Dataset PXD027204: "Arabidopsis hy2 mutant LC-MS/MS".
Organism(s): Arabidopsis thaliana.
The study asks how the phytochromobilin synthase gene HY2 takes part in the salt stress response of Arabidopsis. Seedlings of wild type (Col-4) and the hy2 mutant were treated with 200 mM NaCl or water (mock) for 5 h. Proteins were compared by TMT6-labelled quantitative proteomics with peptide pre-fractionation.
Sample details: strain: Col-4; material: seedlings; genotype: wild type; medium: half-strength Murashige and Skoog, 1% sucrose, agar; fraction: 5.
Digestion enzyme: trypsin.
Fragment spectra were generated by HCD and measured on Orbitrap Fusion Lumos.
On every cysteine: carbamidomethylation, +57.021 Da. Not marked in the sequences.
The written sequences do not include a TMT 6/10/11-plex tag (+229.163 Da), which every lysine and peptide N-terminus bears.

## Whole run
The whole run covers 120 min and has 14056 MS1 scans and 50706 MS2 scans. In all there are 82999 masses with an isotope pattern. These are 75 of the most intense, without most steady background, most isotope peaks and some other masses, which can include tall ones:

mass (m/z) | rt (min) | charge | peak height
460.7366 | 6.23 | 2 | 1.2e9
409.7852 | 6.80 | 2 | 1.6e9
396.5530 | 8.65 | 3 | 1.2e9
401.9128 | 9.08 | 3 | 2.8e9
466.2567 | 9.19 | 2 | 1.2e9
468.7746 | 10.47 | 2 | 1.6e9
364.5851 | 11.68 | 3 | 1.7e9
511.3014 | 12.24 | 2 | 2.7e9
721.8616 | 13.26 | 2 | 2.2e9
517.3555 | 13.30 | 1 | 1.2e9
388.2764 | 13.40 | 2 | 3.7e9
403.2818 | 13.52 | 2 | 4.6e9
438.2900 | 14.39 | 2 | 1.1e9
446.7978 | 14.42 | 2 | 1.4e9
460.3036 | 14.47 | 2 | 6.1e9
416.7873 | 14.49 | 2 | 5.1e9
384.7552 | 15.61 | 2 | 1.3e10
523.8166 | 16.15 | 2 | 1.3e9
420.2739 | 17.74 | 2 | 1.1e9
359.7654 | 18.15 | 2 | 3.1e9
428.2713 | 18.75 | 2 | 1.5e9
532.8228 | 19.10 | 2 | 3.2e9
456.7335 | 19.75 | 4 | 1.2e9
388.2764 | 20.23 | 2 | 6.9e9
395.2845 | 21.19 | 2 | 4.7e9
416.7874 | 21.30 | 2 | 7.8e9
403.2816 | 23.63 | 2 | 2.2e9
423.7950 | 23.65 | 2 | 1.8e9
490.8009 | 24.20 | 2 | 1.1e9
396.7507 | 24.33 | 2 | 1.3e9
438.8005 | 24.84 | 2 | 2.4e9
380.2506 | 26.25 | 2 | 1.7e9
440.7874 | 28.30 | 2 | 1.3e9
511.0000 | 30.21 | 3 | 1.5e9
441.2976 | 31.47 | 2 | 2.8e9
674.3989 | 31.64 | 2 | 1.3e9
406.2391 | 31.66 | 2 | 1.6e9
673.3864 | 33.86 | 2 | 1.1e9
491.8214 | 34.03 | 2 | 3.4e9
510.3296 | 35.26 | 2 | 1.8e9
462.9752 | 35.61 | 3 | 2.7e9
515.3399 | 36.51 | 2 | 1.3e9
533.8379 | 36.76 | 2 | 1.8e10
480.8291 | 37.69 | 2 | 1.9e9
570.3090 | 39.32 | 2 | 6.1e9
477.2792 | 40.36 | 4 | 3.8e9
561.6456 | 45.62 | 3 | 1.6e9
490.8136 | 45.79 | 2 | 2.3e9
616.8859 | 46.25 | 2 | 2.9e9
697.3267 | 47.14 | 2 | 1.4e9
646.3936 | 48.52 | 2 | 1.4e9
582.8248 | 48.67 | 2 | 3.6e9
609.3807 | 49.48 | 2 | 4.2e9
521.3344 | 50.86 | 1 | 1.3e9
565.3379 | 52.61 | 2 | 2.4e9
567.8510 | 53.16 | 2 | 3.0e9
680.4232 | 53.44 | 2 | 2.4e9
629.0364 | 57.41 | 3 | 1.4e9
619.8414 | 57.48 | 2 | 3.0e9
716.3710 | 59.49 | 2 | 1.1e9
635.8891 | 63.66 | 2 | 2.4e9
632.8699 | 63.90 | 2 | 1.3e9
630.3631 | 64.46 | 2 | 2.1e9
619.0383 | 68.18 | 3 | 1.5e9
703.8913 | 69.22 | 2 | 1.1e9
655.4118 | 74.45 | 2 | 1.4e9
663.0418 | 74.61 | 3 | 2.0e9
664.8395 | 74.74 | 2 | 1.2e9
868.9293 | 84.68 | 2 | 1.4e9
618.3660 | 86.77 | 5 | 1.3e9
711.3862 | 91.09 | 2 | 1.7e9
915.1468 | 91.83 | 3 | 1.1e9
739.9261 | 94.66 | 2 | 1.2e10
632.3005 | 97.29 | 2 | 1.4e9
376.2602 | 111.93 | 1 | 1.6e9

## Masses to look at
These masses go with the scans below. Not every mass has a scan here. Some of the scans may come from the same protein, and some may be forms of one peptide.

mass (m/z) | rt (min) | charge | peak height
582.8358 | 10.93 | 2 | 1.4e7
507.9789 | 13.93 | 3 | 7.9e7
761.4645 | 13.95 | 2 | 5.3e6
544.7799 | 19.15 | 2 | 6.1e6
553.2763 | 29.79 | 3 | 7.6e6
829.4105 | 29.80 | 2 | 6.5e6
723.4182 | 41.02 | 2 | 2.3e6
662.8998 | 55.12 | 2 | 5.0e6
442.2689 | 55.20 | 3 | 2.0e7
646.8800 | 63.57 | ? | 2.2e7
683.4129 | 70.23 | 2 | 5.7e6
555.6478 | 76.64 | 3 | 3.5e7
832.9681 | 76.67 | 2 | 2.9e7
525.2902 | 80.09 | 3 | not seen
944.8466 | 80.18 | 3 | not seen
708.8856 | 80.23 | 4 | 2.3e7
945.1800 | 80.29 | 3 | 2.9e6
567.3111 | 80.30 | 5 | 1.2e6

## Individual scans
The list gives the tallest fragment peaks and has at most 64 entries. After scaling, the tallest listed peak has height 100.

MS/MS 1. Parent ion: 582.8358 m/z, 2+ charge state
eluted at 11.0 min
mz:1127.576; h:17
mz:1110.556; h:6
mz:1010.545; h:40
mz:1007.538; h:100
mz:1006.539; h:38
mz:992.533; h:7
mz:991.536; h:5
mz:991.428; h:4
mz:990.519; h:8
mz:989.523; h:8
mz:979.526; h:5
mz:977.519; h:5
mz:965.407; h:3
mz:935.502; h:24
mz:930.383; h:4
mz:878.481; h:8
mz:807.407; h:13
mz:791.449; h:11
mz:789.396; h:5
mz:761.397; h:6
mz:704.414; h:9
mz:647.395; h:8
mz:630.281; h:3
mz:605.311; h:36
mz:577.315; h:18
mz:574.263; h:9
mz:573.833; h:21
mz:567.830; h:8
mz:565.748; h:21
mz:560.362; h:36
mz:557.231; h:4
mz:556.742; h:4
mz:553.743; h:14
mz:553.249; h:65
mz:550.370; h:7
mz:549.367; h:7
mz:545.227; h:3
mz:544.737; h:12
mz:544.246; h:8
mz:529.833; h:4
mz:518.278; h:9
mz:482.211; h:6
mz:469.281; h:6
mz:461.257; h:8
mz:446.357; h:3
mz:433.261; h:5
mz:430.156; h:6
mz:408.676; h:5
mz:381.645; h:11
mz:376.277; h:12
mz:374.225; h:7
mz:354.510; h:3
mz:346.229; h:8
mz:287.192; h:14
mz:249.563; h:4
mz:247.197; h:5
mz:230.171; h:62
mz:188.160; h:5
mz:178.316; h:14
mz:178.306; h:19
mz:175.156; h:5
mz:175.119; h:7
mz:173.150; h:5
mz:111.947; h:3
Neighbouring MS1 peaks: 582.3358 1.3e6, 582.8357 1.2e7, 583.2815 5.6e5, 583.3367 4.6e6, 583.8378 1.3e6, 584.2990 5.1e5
Assigned peaks: [(376.277, "y1 +K"), (560.362, "y3 +PS"), (647.395, "y4 +S"), (704.414, "y5 +G"), (791.449, "y6 +S"), (878.481, "y7 +S"), (287.192, "b1 +G"), (374.225, "b2 +S"), (461.257, "b3 +S"), (518.278, "b4 +G"), (605.311, "b5 +S"), (789.396, "b7 +PS"), (346.229, "a2"), (433.261, "a3"), (577.315, "a5"), (761.397, "a7"), (573.833, "p-H2O^2"), (230.171, "cleaved tag")]
Assignment: GSSGSPSK
Match probability: 99%
Other candidates: none

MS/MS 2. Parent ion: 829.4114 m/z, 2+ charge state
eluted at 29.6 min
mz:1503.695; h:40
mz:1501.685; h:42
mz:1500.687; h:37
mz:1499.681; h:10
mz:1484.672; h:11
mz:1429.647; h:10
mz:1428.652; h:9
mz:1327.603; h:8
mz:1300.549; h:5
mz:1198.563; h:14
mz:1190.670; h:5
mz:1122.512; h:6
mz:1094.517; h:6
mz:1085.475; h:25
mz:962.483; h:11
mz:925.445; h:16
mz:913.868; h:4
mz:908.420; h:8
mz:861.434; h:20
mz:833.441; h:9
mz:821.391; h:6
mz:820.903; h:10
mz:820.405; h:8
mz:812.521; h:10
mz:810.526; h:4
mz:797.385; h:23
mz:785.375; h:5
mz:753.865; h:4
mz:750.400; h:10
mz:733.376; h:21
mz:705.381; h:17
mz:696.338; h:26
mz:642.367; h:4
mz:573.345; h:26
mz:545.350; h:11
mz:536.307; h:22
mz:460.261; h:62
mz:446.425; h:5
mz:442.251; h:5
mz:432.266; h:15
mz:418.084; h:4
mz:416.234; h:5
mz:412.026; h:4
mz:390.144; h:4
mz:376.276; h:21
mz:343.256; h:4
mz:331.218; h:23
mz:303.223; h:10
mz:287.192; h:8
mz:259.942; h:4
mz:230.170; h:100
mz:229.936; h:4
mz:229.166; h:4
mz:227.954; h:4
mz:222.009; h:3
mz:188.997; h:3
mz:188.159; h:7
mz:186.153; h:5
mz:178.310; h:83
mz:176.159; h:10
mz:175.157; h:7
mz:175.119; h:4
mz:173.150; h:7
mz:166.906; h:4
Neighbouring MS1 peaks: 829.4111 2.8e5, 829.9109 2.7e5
Assigned peaks: [(376.276, "y1 +K"), (536.307, "y2 +C"), (696.338, "y3 +C"), (797.385, "y4 +T"), (925.445, "y5 +Q"), (1085.475, "y6 +C"), (1198.563, "y7 +I"), (1327.603, "y8 +E"), (331.218, "b1 +T"), (460.261, "b2 +E"), (573.345, "b3 +I"), (733.376, "b4 +C"), (861.434, "b5 +Q"), (962.483, "b6 +T"), (1122.512, "b7 +C"), (908.420, "y5-NH3"), (442.251, "b2-H2O"), (303.223, "a1"), (432.266, "a2"), (545.350, "a3"), (705.381, "a4"), (833.441, "a5"), (1094.517, "a7"), (820.405, "p-H2O^2"), (820.903, "p-NH3^2"), (390.144, "CQT internal"), (230.170, "cleaved tag")]
Assignment: TEICQTCCK
Match probability: 99%
Other candidates: none

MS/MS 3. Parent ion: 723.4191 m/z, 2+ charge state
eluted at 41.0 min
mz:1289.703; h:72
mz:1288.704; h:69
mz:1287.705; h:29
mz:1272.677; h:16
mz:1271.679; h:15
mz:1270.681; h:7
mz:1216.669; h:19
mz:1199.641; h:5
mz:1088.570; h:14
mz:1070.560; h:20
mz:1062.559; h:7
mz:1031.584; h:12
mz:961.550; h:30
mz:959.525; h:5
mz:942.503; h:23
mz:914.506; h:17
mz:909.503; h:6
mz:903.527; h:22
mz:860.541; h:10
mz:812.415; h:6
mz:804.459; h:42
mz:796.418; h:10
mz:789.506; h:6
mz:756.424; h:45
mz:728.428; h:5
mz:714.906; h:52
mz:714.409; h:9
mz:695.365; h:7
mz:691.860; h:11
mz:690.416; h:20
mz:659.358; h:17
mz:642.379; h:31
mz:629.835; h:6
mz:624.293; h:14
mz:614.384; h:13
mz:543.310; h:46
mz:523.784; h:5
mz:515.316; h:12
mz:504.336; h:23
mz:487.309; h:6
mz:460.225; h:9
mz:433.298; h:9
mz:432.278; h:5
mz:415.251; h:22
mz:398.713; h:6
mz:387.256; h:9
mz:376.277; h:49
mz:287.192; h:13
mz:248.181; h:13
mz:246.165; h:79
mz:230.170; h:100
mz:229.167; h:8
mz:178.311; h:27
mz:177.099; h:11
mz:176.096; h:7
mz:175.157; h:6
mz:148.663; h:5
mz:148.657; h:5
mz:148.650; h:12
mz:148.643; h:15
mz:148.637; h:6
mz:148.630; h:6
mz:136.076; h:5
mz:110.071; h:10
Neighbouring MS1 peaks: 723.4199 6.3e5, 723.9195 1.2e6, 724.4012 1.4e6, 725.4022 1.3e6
Assigned peaks: [(376.277, "y1 +K"), (504.336, "y2 +Q"), (690.416, "y3 +W"), (804.459, "y4 +N"), (903.527, "y5 +V"), (1031.584, "y6 +Q"), (287.192, "b1 +G"), (415.251, "b2 +Q"), (543.310, "b3 +Q"), (642.379, "b4 +V"), (756.424, "b5 +N"), (942.503, "b6 +W"), (1070.560, "b7 +Q"), (487.309, "y2-NH3"), (387.256, "a2"), (515.316, "a3"), (614.384, "a4"), (728.428, "a5"), (914.506, "a6"), (714.409, "p-H2O^2"), (714.906, "p-NH3^2"), (230.170, "cleaved tag")]
Assignment: GQQVNWQK
Match probability: 99%
Other candidates: none

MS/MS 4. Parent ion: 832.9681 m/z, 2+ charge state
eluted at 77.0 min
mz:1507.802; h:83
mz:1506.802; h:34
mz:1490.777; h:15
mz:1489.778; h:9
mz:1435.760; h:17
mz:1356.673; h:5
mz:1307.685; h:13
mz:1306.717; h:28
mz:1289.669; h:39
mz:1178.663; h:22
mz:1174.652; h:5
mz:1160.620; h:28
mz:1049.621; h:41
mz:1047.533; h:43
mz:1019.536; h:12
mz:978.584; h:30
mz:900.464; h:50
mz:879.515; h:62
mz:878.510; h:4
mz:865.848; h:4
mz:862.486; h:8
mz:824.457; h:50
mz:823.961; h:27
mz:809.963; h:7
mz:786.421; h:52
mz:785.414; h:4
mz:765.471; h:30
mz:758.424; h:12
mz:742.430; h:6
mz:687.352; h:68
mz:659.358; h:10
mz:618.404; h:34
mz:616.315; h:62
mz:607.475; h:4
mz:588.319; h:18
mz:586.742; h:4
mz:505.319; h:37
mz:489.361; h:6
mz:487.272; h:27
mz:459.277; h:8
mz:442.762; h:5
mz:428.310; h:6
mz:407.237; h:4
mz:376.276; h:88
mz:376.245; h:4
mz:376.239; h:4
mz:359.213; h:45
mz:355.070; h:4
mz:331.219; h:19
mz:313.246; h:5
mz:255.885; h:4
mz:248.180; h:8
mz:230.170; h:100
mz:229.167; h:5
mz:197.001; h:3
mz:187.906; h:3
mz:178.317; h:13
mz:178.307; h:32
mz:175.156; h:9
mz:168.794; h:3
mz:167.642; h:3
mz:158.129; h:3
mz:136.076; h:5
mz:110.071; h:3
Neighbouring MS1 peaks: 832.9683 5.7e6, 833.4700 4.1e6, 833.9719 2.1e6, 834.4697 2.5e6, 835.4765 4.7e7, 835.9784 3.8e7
Assigned peaks: [(376.276, "y1 +K"), (505.319, "y2 +E"), (618.404, "y3 +L"), (765.471, "y4 +F"), (879.515, "y5 +N"), (978.584, "y6 +V"), (1049.621, "y7 +A"), (1178.663, "y8 +E"), (1306.717, "y9 +Q"), (359.213, "b1 +E"), (487.272, "b2 +Q"), (616.315, "b3 +E"), (687.352, "b4 +A"), (786.421, "b5 +V"), (900.464, "b6 +N"), (1047.533, "b7 +F"), (1160.620, "b8 +L"), (1289.669, "b9 +E"), (862.486, "y5-NH3"), (331.219, "a1"), (459.277, "a2"), (588.319, "a3"), (659.358, "a4"), (758.424, "a5"), (1019.536, "a7"), (823.961, "p-H2O^2"), (824.457, "p-NH3^2"), (230.170, "cleaved tag")]
Assignment: EQEAVNFLEK
Match probability: 99%
Other candidates: none

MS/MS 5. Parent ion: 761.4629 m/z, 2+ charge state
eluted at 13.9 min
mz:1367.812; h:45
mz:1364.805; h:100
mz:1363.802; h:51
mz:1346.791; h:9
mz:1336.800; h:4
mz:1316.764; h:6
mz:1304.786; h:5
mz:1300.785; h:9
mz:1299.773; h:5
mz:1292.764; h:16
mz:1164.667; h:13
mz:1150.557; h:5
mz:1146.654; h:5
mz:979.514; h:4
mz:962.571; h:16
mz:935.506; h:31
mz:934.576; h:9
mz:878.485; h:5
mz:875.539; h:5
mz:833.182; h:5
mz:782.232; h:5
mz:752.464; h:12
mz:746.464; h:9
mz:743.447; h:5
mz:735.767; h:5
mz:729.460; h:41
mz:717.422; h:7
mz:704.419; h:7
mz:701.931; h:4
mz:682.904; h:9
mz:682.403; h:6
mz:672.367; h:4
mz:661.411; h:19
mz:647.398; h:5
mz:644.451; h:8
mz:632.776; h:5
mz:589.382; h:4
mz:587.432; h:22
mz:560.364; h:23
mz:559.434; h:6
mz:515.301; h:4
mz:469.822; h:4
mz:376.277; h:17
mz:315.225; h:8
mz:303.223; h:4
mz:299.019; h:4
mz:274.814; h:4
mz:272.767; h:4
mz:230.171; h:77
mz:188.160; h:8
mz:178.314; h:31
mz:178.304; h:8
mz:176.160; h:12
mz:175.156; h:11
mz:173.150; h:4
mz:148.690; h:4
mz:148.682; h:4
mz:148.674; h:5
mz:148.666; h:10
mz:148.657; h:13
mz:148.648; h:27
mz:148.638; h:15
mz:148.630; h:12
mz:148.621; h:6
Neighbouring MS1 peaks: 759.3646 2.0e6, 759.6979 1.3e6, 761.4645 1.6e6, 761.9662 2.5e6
Compared with scan 1, this peptide measures about 357.25 Da heavier. Recurring here: that scan's y1, y3, y4, y5 and y7. Shifted by that mass: scan 1's b1 to 644.451 (b2 here), b4 to 875.539 (b5 here), b5 to 962.571 (b6 here), b7 to 1146.654 (b8 here).
Assigned peaks: [(376.277, "y1 +K"), (560.364, "y3 +PS"), (647.398, "y4 +S"), (704.419, "y5 +G"), (878.485, "y7 +SS"), (935.506, "y8 +G"), (587.432, "b1 +K"), (644.451, "b2 +G"), (875.539, "b5 +SSG"), (962.571, "b6 +S"), (1146.654, "b8 +PS"), (559.434, "a1"), (934.576, "a6"), (752.464, "p-H2O^2"), (230.171, "cleaved tag")]
Assignment: KGSSGSPSK
Match probability: 99%
Other candidates: none

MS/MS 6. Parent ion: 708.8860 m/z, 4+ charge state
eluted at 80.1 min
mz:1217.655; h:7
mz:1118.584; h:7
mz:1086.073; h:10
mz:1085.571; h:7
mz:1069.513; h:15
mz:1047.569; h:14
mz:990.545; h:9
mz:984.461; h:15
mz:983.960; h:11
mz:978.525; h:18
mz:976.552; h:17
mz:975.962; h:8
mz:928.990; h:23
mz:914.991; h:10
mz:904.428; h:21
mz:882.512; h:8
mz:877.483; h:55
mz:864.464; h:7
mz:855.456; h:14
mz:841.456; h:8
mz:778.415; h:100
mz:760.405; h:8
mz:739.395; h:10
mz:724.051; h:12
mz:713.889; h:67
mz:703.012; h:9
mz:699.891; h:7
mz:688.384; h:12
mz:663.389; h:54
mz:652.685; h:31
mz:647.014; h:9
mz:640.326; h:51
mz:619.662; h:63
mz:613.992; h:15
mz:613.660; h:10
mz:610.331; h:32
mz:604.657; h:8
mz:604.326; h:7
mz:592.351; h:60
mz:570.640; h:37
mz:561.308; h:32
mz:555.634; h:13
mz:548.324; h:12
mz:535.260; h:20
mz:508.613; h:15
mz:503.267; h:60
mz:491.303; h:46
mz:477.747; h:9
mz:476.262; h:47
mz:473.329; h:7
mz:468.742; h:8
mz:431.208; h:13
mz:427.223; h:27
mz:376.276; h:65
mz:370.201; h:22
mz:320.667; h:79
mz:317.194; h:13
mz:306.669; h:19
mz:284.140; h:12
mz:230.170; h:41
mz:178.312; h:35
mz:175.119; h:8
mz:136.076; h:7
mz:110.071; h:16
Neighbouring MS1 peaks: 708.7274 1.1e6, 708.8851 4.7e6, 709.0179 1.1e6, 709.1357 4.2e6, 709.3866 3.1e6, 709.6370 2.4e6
Assigned peaks: [(376.276, "y1 +K"), (491.303, "y2 +D"), (592.351, "y3 +T"), (663.389, "y4 +A"), (778.415, "y5 +D"), (877.483, "y6 +V"), (976.552, "y7 +V"), (882.512, "y11^2"), (990.545, "y13^2 +TD"), (1047.569, "y14^2 +N"), (503.267, "b3 +ASD"), (640.326, "b4 +H"), (320.667, "b4^2"), (739.395, "b5 +V"), (370.201, "b5^2"), (427.223, "b6^2 +N"), (477.747, "b7^2 +T"), (1069.513, "b8 +D"), (535.260, "b8^2"), (713.889, "b9^2 +K"), (476.262, "b9^3"), (508.613, "b10^3 +P"), (855.456, "b11^2 +W"), (570.640, "b11^3"), (928.990, "b12^2 +F"), (619.662, "b12^3"), (978.525, "b13^2 +V"), (652.685, "b13^3"), (1085.571, "b15^2 +VD"), (724.051, "b15^3"), (760.405, "y5-H2O"), (468.742, "b7-H2O^2"), (284.140, "PW internal"), (431.208, "PWF internal"), (688.384, "NTDK internal"), (110.071, "immonium H"), (230.170, "cleaved tag"), (1086.073, "b15^2 iso1")]
Assignment: ASDHVNTDKPWFVVDATDK
Match probability: 99%
Other candidates: none

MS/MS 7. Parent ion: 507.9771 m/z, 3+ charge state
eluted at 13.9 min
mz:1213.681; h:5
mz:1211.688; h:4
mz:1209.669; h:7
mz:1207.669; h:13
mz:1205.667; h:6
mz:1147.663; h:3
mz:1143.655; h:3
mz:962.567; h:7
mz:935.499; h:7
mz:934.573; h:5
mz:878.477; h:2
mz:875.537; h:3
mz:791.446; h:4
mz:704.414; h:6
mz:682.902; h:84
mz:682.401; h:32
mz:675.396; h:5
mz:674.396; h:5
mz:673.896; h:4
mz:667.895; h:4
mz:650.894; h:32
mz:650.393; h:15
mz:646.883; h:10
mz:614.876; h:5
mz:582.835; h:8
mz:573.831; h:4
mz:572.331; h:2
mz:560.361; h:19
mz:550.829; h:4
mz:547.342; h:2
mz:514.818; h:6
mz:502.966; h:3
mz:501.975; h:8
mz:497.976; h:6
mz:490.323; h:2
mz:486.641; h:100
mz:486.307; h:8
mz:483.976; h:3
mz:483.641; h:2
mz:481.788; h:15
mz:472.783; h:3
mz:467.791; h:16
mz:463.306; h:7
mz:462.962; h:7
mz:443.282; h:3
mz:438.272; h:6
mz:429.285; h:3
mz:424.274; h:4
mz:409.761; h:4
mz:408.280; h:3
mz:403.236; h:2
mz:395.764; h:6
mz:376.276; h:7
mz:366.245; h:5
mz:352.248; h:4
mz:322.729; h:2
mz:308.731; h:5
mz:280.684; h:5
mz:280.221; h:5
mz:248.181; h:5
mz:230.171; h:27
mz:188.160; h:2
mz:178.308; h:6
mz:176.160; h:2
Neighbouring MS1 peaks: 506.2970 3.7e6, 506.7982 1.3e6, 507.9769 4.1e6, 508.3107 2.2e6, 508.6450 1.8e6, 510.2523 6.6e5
Same neutral mass as scan 5, in a different charge state and at about the same time. The peaks in common include scan 5's b5, b6, y1, y3, y5, y7 and y8.
Assigned peaks: [(376.276, "y1 +K"), (463.306, "y2 +S"), (560.361, "y3 +P"), (280.684, "y3^2"), (704.414, "y5 +GS"), (791.446, "y6 +S"), (878.477, "y7 +S"), (935.499, "y8 +G"), (322.729, "b2^2 +KG"), (366.245, "b3^2 +S"), (409.761, "b4^2 +S"), (875.537, "b5 +G"), (438.272, "b5^2"), (962.567, "b6 +S"), (481.788, "b6^2"), (573.831, "b8^2 +PS"), (472.783, "b6-H2O^2"), (934.573, "a6"), (501.975, "p-H2O^3"), (230.171, "cleaved tag")]
Assignment: KGSSGSPSK
Match probability: 99%
Other candidates: none

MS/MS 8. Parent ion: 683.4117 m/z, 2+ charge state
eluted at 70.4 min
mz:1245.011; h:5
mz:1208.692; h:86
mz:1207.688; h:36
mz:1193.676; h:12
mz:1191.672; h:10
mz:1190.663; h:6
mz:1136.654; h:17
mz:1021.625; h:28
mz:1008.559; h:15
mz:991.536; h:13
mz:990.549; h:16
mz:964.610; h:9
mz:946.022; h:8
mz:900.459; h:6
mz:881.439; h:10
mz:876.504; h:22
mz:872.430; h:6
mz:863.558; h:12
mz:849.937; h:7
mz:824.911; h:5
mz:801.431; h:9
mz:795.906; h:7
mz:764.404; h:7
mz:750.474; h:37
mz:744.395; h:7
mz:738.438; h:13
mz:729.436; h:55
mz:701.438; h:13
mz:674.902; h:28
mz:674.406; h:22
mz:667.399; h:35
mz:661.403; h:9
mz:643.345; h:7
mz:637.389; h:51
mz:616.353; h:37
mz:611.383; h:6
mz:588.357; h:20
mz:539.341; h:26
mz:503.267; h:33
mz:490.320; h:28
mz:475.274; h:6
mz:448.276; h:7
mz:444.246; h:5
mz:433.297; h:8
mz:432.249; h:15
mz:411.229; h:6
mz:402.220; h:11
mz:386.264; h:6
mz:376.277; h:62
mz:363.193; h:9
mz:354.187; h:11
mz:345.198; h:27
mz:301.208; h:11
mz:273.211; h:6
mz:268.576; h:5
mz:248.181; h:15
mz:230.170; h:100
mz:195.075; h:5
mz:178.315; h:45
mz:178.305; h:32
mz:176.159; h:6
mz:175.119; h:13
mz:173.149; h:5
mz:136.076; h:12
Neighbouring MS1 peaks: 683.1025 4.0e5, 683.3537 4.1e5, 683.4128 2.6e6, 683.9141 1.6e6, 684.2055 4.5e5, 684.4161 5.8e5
Assigned peaks: [(376.277, "y1 +K"), (490.320, "y2 +N"), (637.389, "y3 +F"), (750.474, "y4 +L"), (863.558, "y5 +L"), (964.610, "y6 +T"), (1021.625, "y7 +G"), (345.198, "b1 +D"), (402.220, "b2 +G"), (503.267, "b3 +T"), (616.353, "b4 +L"), (729.436, "b5 +L"), (876.504, "b6 +F"), (990.549, "b7 +N"), (475.274, "a3"), (588.357, "a4"), (701.438, "a5"), (674.406, "p-H2O^2"), (674.902, "p-NH3^2"), (230.170, "cleaved tag")]
Assignment: DGTLLFNK
Match probability: 99%
Other candidates: none
Apparently also in the isolation window: AMPNTLM(+15.99)FRPADGNETAGAYK/4 at m/z 683.10, with b2 432.249, y2 539.341, b4 643.345, y4 667.399, y5 738.438, b5 744.395

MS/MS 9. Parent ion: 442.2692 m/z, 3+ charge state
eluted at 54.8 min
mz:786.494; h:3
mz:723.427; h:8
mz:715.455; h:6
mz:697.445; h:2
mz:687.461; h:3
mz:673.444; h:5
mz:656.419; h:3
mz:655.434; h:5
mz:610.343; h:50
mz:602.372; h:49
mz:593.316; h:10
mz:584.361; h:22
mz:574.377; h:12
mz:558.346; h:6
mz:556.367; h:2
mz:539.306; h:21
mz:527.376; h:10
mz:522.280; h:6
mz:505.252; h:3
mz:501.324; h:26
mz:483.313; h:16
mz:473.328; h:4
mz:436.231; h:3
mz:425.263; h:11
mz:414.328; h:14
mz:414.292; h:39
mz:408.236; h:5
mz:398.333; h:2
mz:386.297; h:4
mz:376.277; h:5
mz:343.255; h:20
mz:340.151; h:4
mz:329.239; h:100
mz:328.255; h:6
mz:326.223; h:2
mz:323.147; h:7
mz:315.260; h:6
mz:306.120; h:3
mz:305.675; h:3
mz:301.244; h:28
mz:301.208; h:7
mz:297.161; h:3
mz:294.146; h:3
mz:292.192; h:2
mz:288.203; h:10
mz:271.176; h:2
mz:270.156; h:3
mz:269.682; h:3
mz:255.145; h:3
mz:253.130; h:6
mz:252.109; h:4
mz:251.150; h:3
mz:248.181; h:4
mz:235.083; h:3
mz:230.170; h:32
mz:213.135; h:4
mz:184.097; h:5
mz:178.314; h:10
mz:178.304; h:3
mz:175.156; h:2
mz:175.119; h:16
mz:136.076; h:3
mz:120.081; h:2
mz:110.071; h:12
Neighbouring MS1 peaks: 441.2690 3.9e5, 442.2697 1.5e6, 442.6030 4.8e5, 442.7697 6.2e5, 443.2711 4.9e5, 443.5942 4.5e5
Assigned peaks: [(175.119, "y1 +R"), (288.203, "y2 +I"), (425.263, "y3 +H"), (213.135, "y3^2"), (539.306, "y4 +N"), (270.156, "y4^2"), (610.343, "y5 +A"), (305.675, "y5^2"), (723.427, "y6 +I"), (343.255, "b1 +L"), (414.292, "b2 +A"), (501.324, "b3 +S"), (602.372, "b4 +T"), (715.455, "b5 +I"), (786.494, "b6 +A"), (271.176, "y2-NH3"), (408.236, "y3-NH3"), (522.280, "y4-NH3"), (593.316, "y5-NH3"), (297.161, "y5-NH3^2"), (483.313, "b3-H2O"), (584.361, "b4-H2O"), (697.445, "b5-H2O"), (315.260, "a1"), (386.297, "a2"), (473.328, "a3"), (574.377, "a4"), (687.461, "a5"), (251.150, "HI internal"), (252.109, "NH internal"), (323.147, "ANH internal"), (436.231, "IANH internal"), (110.071, "immonium H"), (230.170, "cleaved tag")]
Assignment: LASTIANHIR
Match probability: 99%
Other candidates: none

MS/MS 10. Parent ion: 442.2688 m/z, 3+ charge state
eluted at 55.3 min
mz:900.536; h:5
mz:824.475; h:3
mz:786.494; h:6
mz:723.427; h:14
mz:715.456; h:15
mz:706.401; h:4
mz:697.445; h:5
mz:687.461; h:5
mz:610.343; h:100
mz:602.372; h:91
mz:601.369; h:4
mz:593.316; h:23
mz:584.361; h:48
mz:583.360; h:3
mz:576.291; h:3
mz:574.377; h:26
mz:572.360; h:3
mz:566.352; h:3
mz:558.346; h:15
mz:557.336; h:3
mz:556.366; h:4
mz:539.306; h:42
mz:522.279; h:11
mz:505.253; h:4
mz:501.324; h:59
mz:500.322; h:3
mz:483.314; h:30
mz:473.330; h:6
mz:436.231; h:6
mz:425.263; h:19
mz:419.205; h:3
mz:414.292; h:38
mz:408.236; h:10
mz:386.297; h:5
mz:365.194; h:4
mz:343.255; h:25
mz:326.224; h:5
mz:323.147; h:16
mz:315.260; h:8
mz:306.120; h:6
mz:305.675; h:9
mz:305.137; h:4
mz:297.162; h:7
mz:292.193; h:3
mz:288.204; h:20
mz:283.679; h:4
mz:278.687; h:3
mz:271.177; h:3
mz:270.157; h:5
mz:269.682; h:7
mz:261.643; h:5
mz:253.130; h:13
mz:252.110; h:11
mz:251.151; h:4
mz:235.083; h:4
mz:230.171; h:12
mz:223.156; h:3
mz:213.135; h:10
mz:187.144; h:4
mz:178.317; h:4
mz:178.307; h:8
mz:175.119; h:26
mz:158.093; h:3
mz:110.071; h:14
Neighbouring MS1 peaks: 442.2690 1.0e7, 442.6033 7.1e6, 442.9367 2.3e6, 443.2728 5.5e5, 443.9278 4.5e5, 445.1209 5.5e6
Same precursor as scan 9. The peaks in common include that scan's y2, y3, y3^2, y4, y4^2, y5, y5^2 and y6.
Assigned peaks: [(175.119, "y1 +R"), (288.204, "y2 +I"), (425.263, "y3 +H"), (213.135, "y3^2"), (539.306, "y4 +N"), (270.157, "y4^2"), (610.343, "y5 +A"), (305.675, "y5^2"), (723.427, "y6 +I"), (824.475, "y7 +T"), (343.255, "b1 +L"), (414.292, "b2 +A"), (501.324, "b3 +S"), (602.372, "b4 +T"), (715.456, "b5 +I"), (786.494, "b6 +A"), (900.536, "b7 +N"), (158.093, "y1-NH3"), (271.177, "y2-NH3"), (408.236, "y3-NH3"), (522.279, "y4-NH3"), (261.643, "y4-NH3^2"), (593.316, "y5-NH3"), (297.162, "y5-NH3^2"), (706.401, "y6-NH3"), (483.314, "b3-H2O"), (584.361, "b4-H2O"), (697.445, "b5-H2O"), (315.260, "a1"), (386.297, "a2"), (473.330, "a3"), (574.377, "a4"), (687.461, "a5"), (223.156, "HI-CO internal"), (251.151, "HI internal"), (252.110, "NH internal"), (323.147, "ANH internal"), (365.194, "NHI internal"), (436.231, "IANH internal"), (110.071, "immonium H"), (230.171, "cleaved tag")]
Assignment: LASTIANHIR
Match probability: 99%
Other candidates: none

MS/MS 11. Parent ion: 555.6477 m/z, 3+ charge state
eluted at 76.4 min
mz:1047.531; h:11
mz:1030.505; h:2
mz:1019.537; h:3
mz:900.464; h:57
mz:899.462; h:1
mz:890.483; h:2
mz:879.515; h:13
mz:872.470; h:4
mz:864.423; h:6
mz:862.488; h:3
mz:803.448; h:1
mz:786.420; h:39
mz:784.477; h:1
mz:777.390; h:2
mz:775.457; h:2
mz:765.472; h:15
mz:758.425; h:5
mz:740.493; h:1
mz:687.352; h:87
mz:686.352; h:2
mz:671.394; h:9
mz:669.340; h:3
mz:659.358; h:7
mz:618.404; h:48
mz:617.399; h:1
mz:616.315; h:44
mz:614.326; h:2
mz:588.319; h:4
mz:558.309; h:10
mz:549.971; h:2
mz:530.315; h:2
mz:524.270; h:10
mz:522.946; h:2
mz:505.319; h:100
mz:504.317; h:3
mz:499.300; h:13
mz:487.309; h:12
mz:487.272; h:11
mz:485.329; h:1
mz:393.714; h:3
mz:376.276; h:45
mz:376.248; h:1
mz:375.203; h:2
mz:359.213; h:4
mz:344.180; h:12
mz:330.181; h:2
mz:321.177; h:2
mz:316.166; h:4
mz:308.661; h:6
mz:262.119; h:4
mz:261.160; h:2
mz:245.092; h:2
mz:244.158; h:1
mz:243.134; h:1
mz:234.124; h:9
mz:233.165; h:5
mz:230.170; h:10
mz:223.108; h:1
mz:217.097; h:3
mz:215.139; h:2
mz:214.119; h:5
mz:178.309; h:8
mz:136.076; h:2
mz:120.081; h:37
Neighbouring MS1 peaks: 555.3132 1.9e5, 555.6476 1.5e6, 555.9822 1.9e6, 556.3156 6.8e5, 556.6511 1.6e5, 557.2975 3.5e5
The same neutral mass as scan 4, at another charge. The peaks in common include that scan's b5, b6, b7, y1, y2, y3, y4 and y5.
Assigned peaks: [(376.276, "y1 +K"), (505.319, "y2 +E"), (618.404, "y3 +L"), (765.472, "y4 +F"), (879.515, "y5 +N"), (359.213, "b1 +E"), (487.272, "b2 +Q"), (616.315, "b3 +E"), (687.352, "b4 +A"), (786.420, "b5 +V"), (900.464, "b6 +N"), (1047.531, "b7 +F"), (487.309, "y2-H2O"), (244.158, "y2-H2O^2"), (862.488, "y5-NH3"), (669.340, "b4-H2O"), (1030.505, "b7-NH3"), (588.319, "a3"), (659.358, "a4"), (758.425, "a5"), (872.470, "a6"), (1019.537, "a7"), (549.971, "p-NH3^3"), (214.119, "VN internal"), (215.139, "LE-CO internal"), (233.165, "FL-CO internal"), (234.124, "NF-CO internal"), (243.134, "LE internal"), (261.160, "FL internal"), (262.119, "NF internal"), (375.203, "NFL internal"), (120.081, "immonium F"), (230.170, "cleaved tag")]
Assignment: EQEAVNFLEK
Match probability: 99%
Other candidates: none

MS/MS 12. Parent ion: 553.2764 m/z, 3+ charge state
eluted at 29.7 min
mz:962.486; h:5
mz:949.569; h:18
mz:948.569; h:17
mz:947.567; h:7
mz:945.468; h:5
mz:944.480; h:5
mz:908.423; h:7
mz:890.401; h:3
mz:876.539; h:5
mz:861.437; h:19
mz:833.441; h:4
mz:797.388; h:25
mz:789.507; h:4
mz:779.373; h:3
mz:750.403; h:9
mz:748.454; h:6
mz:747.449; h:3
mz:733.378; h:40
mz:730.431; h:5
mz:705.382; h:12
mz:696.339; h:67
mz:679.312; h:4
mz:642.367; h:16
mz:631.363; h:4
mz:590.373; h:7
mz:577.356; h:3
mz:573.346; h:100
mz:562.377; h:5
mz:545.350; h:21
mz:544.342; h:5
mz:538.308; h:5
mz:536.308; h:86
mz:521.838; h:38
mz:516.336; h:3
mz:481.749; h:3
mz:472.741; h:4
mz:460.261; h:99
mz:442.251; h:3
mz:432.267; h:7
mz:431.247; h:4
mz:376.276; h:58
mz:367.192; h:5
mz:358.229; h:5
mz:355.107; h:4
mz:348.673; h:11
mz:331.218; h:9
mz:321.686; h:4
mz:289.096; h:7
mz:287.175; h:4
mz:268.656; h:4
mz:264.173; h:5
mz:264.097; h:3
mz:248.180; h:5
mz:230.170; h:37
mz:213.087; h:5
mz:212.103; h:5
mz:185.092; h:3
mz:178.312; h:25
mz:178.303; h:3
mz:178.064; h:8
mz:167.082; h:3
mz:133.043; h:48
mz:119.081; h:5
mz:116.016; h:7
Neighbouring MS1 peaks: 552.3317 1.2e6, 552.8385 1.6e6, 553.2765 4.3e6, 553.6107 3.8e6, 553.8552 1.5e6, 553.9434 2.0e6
The same neutral mass as scan 2, in a different charge state and at about the same time. Shared peaks include that scan's b3, b4, b5, b6, y1, y2, y3 and y4.
Assigned peaks: [(376.276, "y1 +K"), (536.308, "y2 +C"), (268.656, "y2^2"), (696.339, "y3 +C"), (348.673, "y3^2"), (797.388, "y4 +T"), (331.218, "b1 +T"), (460.261, "b2 +E"), (573.346, "b3 +I"), (733.378, "b4 +C"), (861.437, "b5 +Q"), (962.486, "b6 +T"), (679.312, "y3-NH3"), (779.373, "y4-H2O"), (908.423, "y5-NH3"), (442.251, "b2-H2O"), (944.480, "b6-H2O"), (432.267, "a2"), (545.350, "a3"), (705.382, "a4"), (833.441, "a5"), (289.096, "CQ internal"), (133.043, "immonium C(cam)"), (230.170, "cleaved tag")]
Assignment: TEICQTCCK
Match probability: 99%
Other candidates: none

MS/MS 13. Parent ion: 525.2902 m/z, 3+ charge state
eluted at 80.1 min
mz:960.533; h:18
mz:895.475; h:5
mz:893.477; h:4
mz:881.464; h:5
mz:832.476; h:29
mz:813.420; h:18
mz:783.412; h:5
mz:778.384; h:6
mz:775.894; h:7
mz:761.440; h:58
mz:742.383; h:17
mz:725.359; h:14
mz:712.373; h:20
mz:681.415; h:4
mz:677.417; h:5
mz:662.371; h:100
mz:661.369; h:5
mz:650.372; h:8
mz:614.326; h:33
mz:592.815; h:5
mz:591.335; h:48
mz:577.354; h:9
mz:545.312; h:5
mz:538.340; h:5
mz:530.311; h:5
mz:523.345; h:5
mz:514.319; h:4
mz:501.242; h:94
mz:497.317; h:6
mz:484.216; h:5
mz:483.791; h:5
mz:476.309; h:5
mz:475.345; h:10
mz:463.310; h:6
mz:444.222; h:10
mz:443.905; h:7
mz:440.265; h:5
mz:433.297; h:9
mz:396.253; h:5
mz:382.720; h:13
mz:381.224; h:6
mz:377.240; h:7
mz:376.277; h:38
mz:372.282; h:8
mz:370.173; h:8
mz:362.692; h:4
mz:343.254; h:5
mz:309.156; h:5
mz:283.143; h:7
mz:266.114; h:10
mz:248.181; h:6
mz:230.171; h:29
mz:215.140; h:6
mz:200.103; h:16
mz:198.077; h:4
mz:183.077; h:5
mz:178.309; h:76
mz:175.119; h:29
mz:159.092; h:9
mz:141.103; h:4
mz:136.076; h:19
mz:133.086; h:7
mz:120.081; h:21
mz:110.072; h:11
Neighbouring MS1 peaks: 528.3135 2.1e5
Assigned peaks: [(175.119, "y1 +R"), (444.222, "y4 +GPD"), (501.242, "y5 +G"), (614.326, "y6 +L"), (742.383, "y7 +Q"), (813.420, "y8 +A"), (377.240, "b1 +F"), (476.309, "b2 +V"), (591.335, "b3 +D"), (662.371, "b4 +A"), (761.440, "b5 +V"), (832.476, "b6 +A"), (960.533, "b7 +Q"), (370.173, "y3-NH3"), (484.216, "y5-NH3"), (725.359, "y7-NH3"), (362.692, "y7-H2O^2"), (895.475, "y9-NH3"), (200.103, "AQ internal"), (120.081, "immonium F"), (230.171, "cleaved tag")]
Assignment: FVDAVAQLGGPDR
Match probability: 99%
Other candidates: none

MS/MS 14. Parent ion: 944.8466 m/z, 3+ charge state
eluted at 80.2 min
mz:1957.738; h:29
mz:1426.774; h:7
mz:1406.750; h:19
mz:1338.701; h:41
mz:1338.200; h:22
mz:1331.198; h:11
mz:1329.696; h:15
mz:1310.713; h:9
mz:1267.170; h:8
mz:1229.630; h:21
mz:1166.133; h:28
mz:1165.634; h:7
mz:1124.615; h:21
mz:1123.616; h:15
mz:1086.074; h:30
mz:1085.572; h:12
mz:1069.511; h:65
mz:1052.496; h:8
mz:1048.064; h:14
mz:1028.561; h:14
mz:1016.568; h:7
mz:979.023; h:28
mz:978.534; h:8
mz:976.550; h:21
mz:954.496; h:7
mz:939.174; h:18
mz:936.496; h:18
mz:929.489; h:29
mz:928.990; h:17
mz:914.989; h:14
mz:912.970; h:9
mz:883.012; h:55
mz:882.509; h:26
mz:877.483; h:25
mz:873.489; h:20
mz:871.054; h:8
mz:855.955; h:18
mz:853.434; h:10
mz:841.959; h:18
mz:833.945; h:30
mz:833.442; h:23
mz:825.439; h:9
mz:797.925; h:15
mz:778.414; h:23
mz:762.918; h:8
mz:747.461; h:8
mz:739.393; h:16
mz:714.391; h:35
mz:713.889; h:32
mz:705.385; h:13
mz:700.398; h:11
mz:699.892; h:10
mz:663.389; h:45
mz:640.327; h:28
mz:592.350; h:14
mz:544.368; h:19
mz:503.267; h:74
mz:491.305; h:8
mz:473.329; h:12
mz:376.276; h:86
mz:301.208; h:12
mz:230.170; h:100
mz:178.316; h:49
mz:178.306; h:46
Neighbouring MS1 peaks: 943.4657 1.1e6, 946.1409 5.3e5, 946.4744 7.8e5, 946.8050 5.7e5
The same neutral mass as scan 6, in a different charge state and at about the same time. Recurring here: that scan's y1, y2, y3, y4, y5, y6, y7 and y11^2.
Assigned peaks: [(376.276, "y1 +K"), (491.305, "y2 +D"), (592.350, "y3 +T"), (663.389, "y4 +A"), (778.414, "y5 +D"), (877.483, "y6 +V"), (976.550, "y7 +V"), (1123.616, "y8 +F"), (1406.750, "y10 +PW"), (882.509, "y11^2 +K"), (1165.634, "y16^2"), (301.208, "b1 +A"), (503.267, "b3 +SD"), (640.327, "b4 +H"), (739.393, "b5 +V"), (853.434, "b6 +N"), (1069.511, "b8 +TD"), (1426.774, "b9 +K"), (713.889, "b9^2"), (928.990, "b12^2 +PWF"), (1085.572, "b15^2 +VVD"), (1052.496, "b8-NH3"), (825.439, "a6"), (939.174, "p-NH3^3"), (230.170, "cleaved tag"), (714.391, "b9^2 iso1"), (929.489, "b12^2 iso1"), (1086.074, "b15^2 iso1")]
Assignment: ASDHVNTDKPWFVVDATDK
Match probability: 99%
Other candidates: none

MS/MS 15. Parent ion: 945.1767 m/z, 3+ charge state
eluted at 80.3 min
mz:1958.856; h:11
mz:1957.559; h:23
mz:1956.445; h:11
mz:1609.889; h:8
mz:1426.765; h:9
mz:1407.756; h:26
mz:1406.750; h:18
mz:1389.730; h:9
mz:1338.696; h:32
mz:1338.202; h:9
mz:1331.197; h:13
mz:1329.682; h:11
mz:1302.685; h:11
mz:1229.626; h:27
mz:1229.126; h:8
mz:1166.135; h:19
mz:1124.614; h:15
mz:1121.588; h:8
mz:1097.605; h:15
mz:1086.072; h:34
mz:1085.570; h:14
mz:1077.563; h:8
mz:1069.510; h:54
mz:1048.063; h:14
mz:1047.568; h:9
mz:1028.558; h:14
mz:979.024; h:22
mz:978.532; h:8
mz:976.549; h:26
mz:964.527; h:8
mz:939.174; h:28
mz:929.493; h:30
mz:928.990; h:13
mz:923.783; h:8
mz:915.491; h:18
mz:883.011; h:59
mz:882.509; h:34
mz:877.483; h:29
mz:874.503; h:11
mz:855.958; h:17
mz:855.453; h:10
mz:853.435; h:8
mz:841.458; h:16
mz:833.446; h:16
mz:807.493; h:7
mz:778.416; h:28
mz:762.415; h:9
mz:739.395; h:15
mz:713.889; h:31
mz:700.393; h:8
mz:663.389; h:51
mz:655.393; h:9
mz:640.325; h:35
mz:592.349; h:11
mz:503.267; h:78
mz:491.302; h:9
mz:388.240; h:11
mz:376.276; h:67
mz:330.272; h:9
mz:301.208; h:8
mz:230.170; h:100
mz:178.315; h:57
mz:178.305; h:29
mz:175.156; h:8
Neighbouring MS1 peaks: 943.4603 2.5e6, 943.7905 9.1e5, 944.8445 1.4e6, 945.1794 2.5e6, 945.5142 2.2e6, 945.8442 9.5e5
Assigned peaks: [(376.276, "y1 +K"), (491.302, "y2 +D"), (592.349, "y3 +T"), (663.389, "y4 +A"), (778.416, "y5 +D"), (877.483, "y6 +V"), (976.549, "y7 +V"), (1406.750, "y10 +PWF"), (882.509, "y11^2 +K"), (1047.568, "y14^2 +NTD"), (301.208, "b1 +A"), (388.240, "b2 +S"), (503.267, "b3 +D"), (640.325, "b4 +H"), (739.395, "b5 +V"), (853.435, "b6 +N"), (1069.510, "b8 +TD"), (1426.765, "b9 +K"), (713.889, "b9^2"), (762.415, "b10^2 +P"), (855.453, "b11^2 +W"), (928.990, "b12^2 +F"), (1085.570, "b15^2 +VVD"), (1229.126, "b18^2 +ATD"), (1389.730, "y10-NH3"), (939.174, "p-NH3^3"), (230.170, "cleaved tag"), (855.958, "b11^2 iso1"), (883.011, "y11^2 iso1"), (929.493, "b12^2 iso1"), (1048.063, "y14^2 iso1"), (1086.072, "b15^2 iso1"), (1229.626, "b18^2 iso1"), (1407.756, "y10 iso1")]
Assignment: ASDHVNTDKPWFVVDATDK with an M+1 precursor
Match probability: 99%
Other candidates: none

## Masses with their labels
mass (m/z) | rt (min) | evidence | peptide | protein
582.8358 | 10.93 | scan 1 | GSSGSPSK | hypothetical protein (A0A384KES6)
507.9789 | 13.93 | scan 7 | KGSSGSPSK | hypothetical protein (A0A384KES6)
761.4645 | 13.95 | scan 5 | KGSSGSPSK | hypothetical protein (A0A384KES6)
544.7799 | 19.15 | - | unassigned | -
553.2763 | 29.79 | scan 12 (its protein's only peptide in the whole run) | TEICQTCCK | At1g07360 (rests on one peptide)
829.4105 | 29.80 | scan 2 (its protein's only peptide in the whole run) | TEICQTCCK | At1g07360 (rests on one peptide)
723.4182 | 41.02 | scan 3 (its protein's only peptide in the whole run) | GQQVNWQK | CWINV3 (rests on one peptide)
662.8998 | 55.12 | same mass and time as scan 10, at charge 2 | LASTIANHIR | RPL13
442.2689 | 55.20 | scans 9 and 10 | LASTIANHIR | RPL13
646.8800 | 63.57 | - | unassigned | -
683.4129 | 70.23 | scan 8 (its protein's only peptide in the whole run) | DGTLLFNK | RLF (rests on one peptide)
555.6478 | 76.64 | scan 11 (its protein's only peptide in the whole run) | EQEAVNFLEK | PAA2 (or a close relative) (rests on one peptide)
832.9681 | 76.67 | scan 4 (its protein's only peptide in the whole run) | EQEAVNFLEK | PAA2 (or a close relative) (rests on one peptide)
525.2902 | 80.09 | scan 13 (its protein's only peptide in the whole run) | FVDAVAQLGGPDR | PHL7 (rests on one peptide)
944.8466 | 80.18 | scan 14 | ASDHVNTDKPWFVVDATDK | RPL13
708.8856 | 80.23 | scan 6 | ASDHVNTDKPWFVVDATDK | RPL13
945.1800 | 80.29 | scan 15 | ASDHVNTDKPWFVVDATDK with an M+1 precursor | RPL13
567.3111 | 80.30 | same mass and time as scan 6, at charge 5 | ASDHVNTDKPWFVVDATDK | RPL13

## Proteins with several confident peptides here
- Scans 1, 5 and 7: 2 peptides of hypothetical protein (At3g12345, A0A384KES6). These scans cover residues 86-94 of its 186 residues.
- Scans 6, 9, 10, 14 and 15: 2 peptides of Large ribosomal subunit protein uL13c (RPL13, Q9SYL9). These scans cover residues 95-113 and 118-127 of its 241 residues.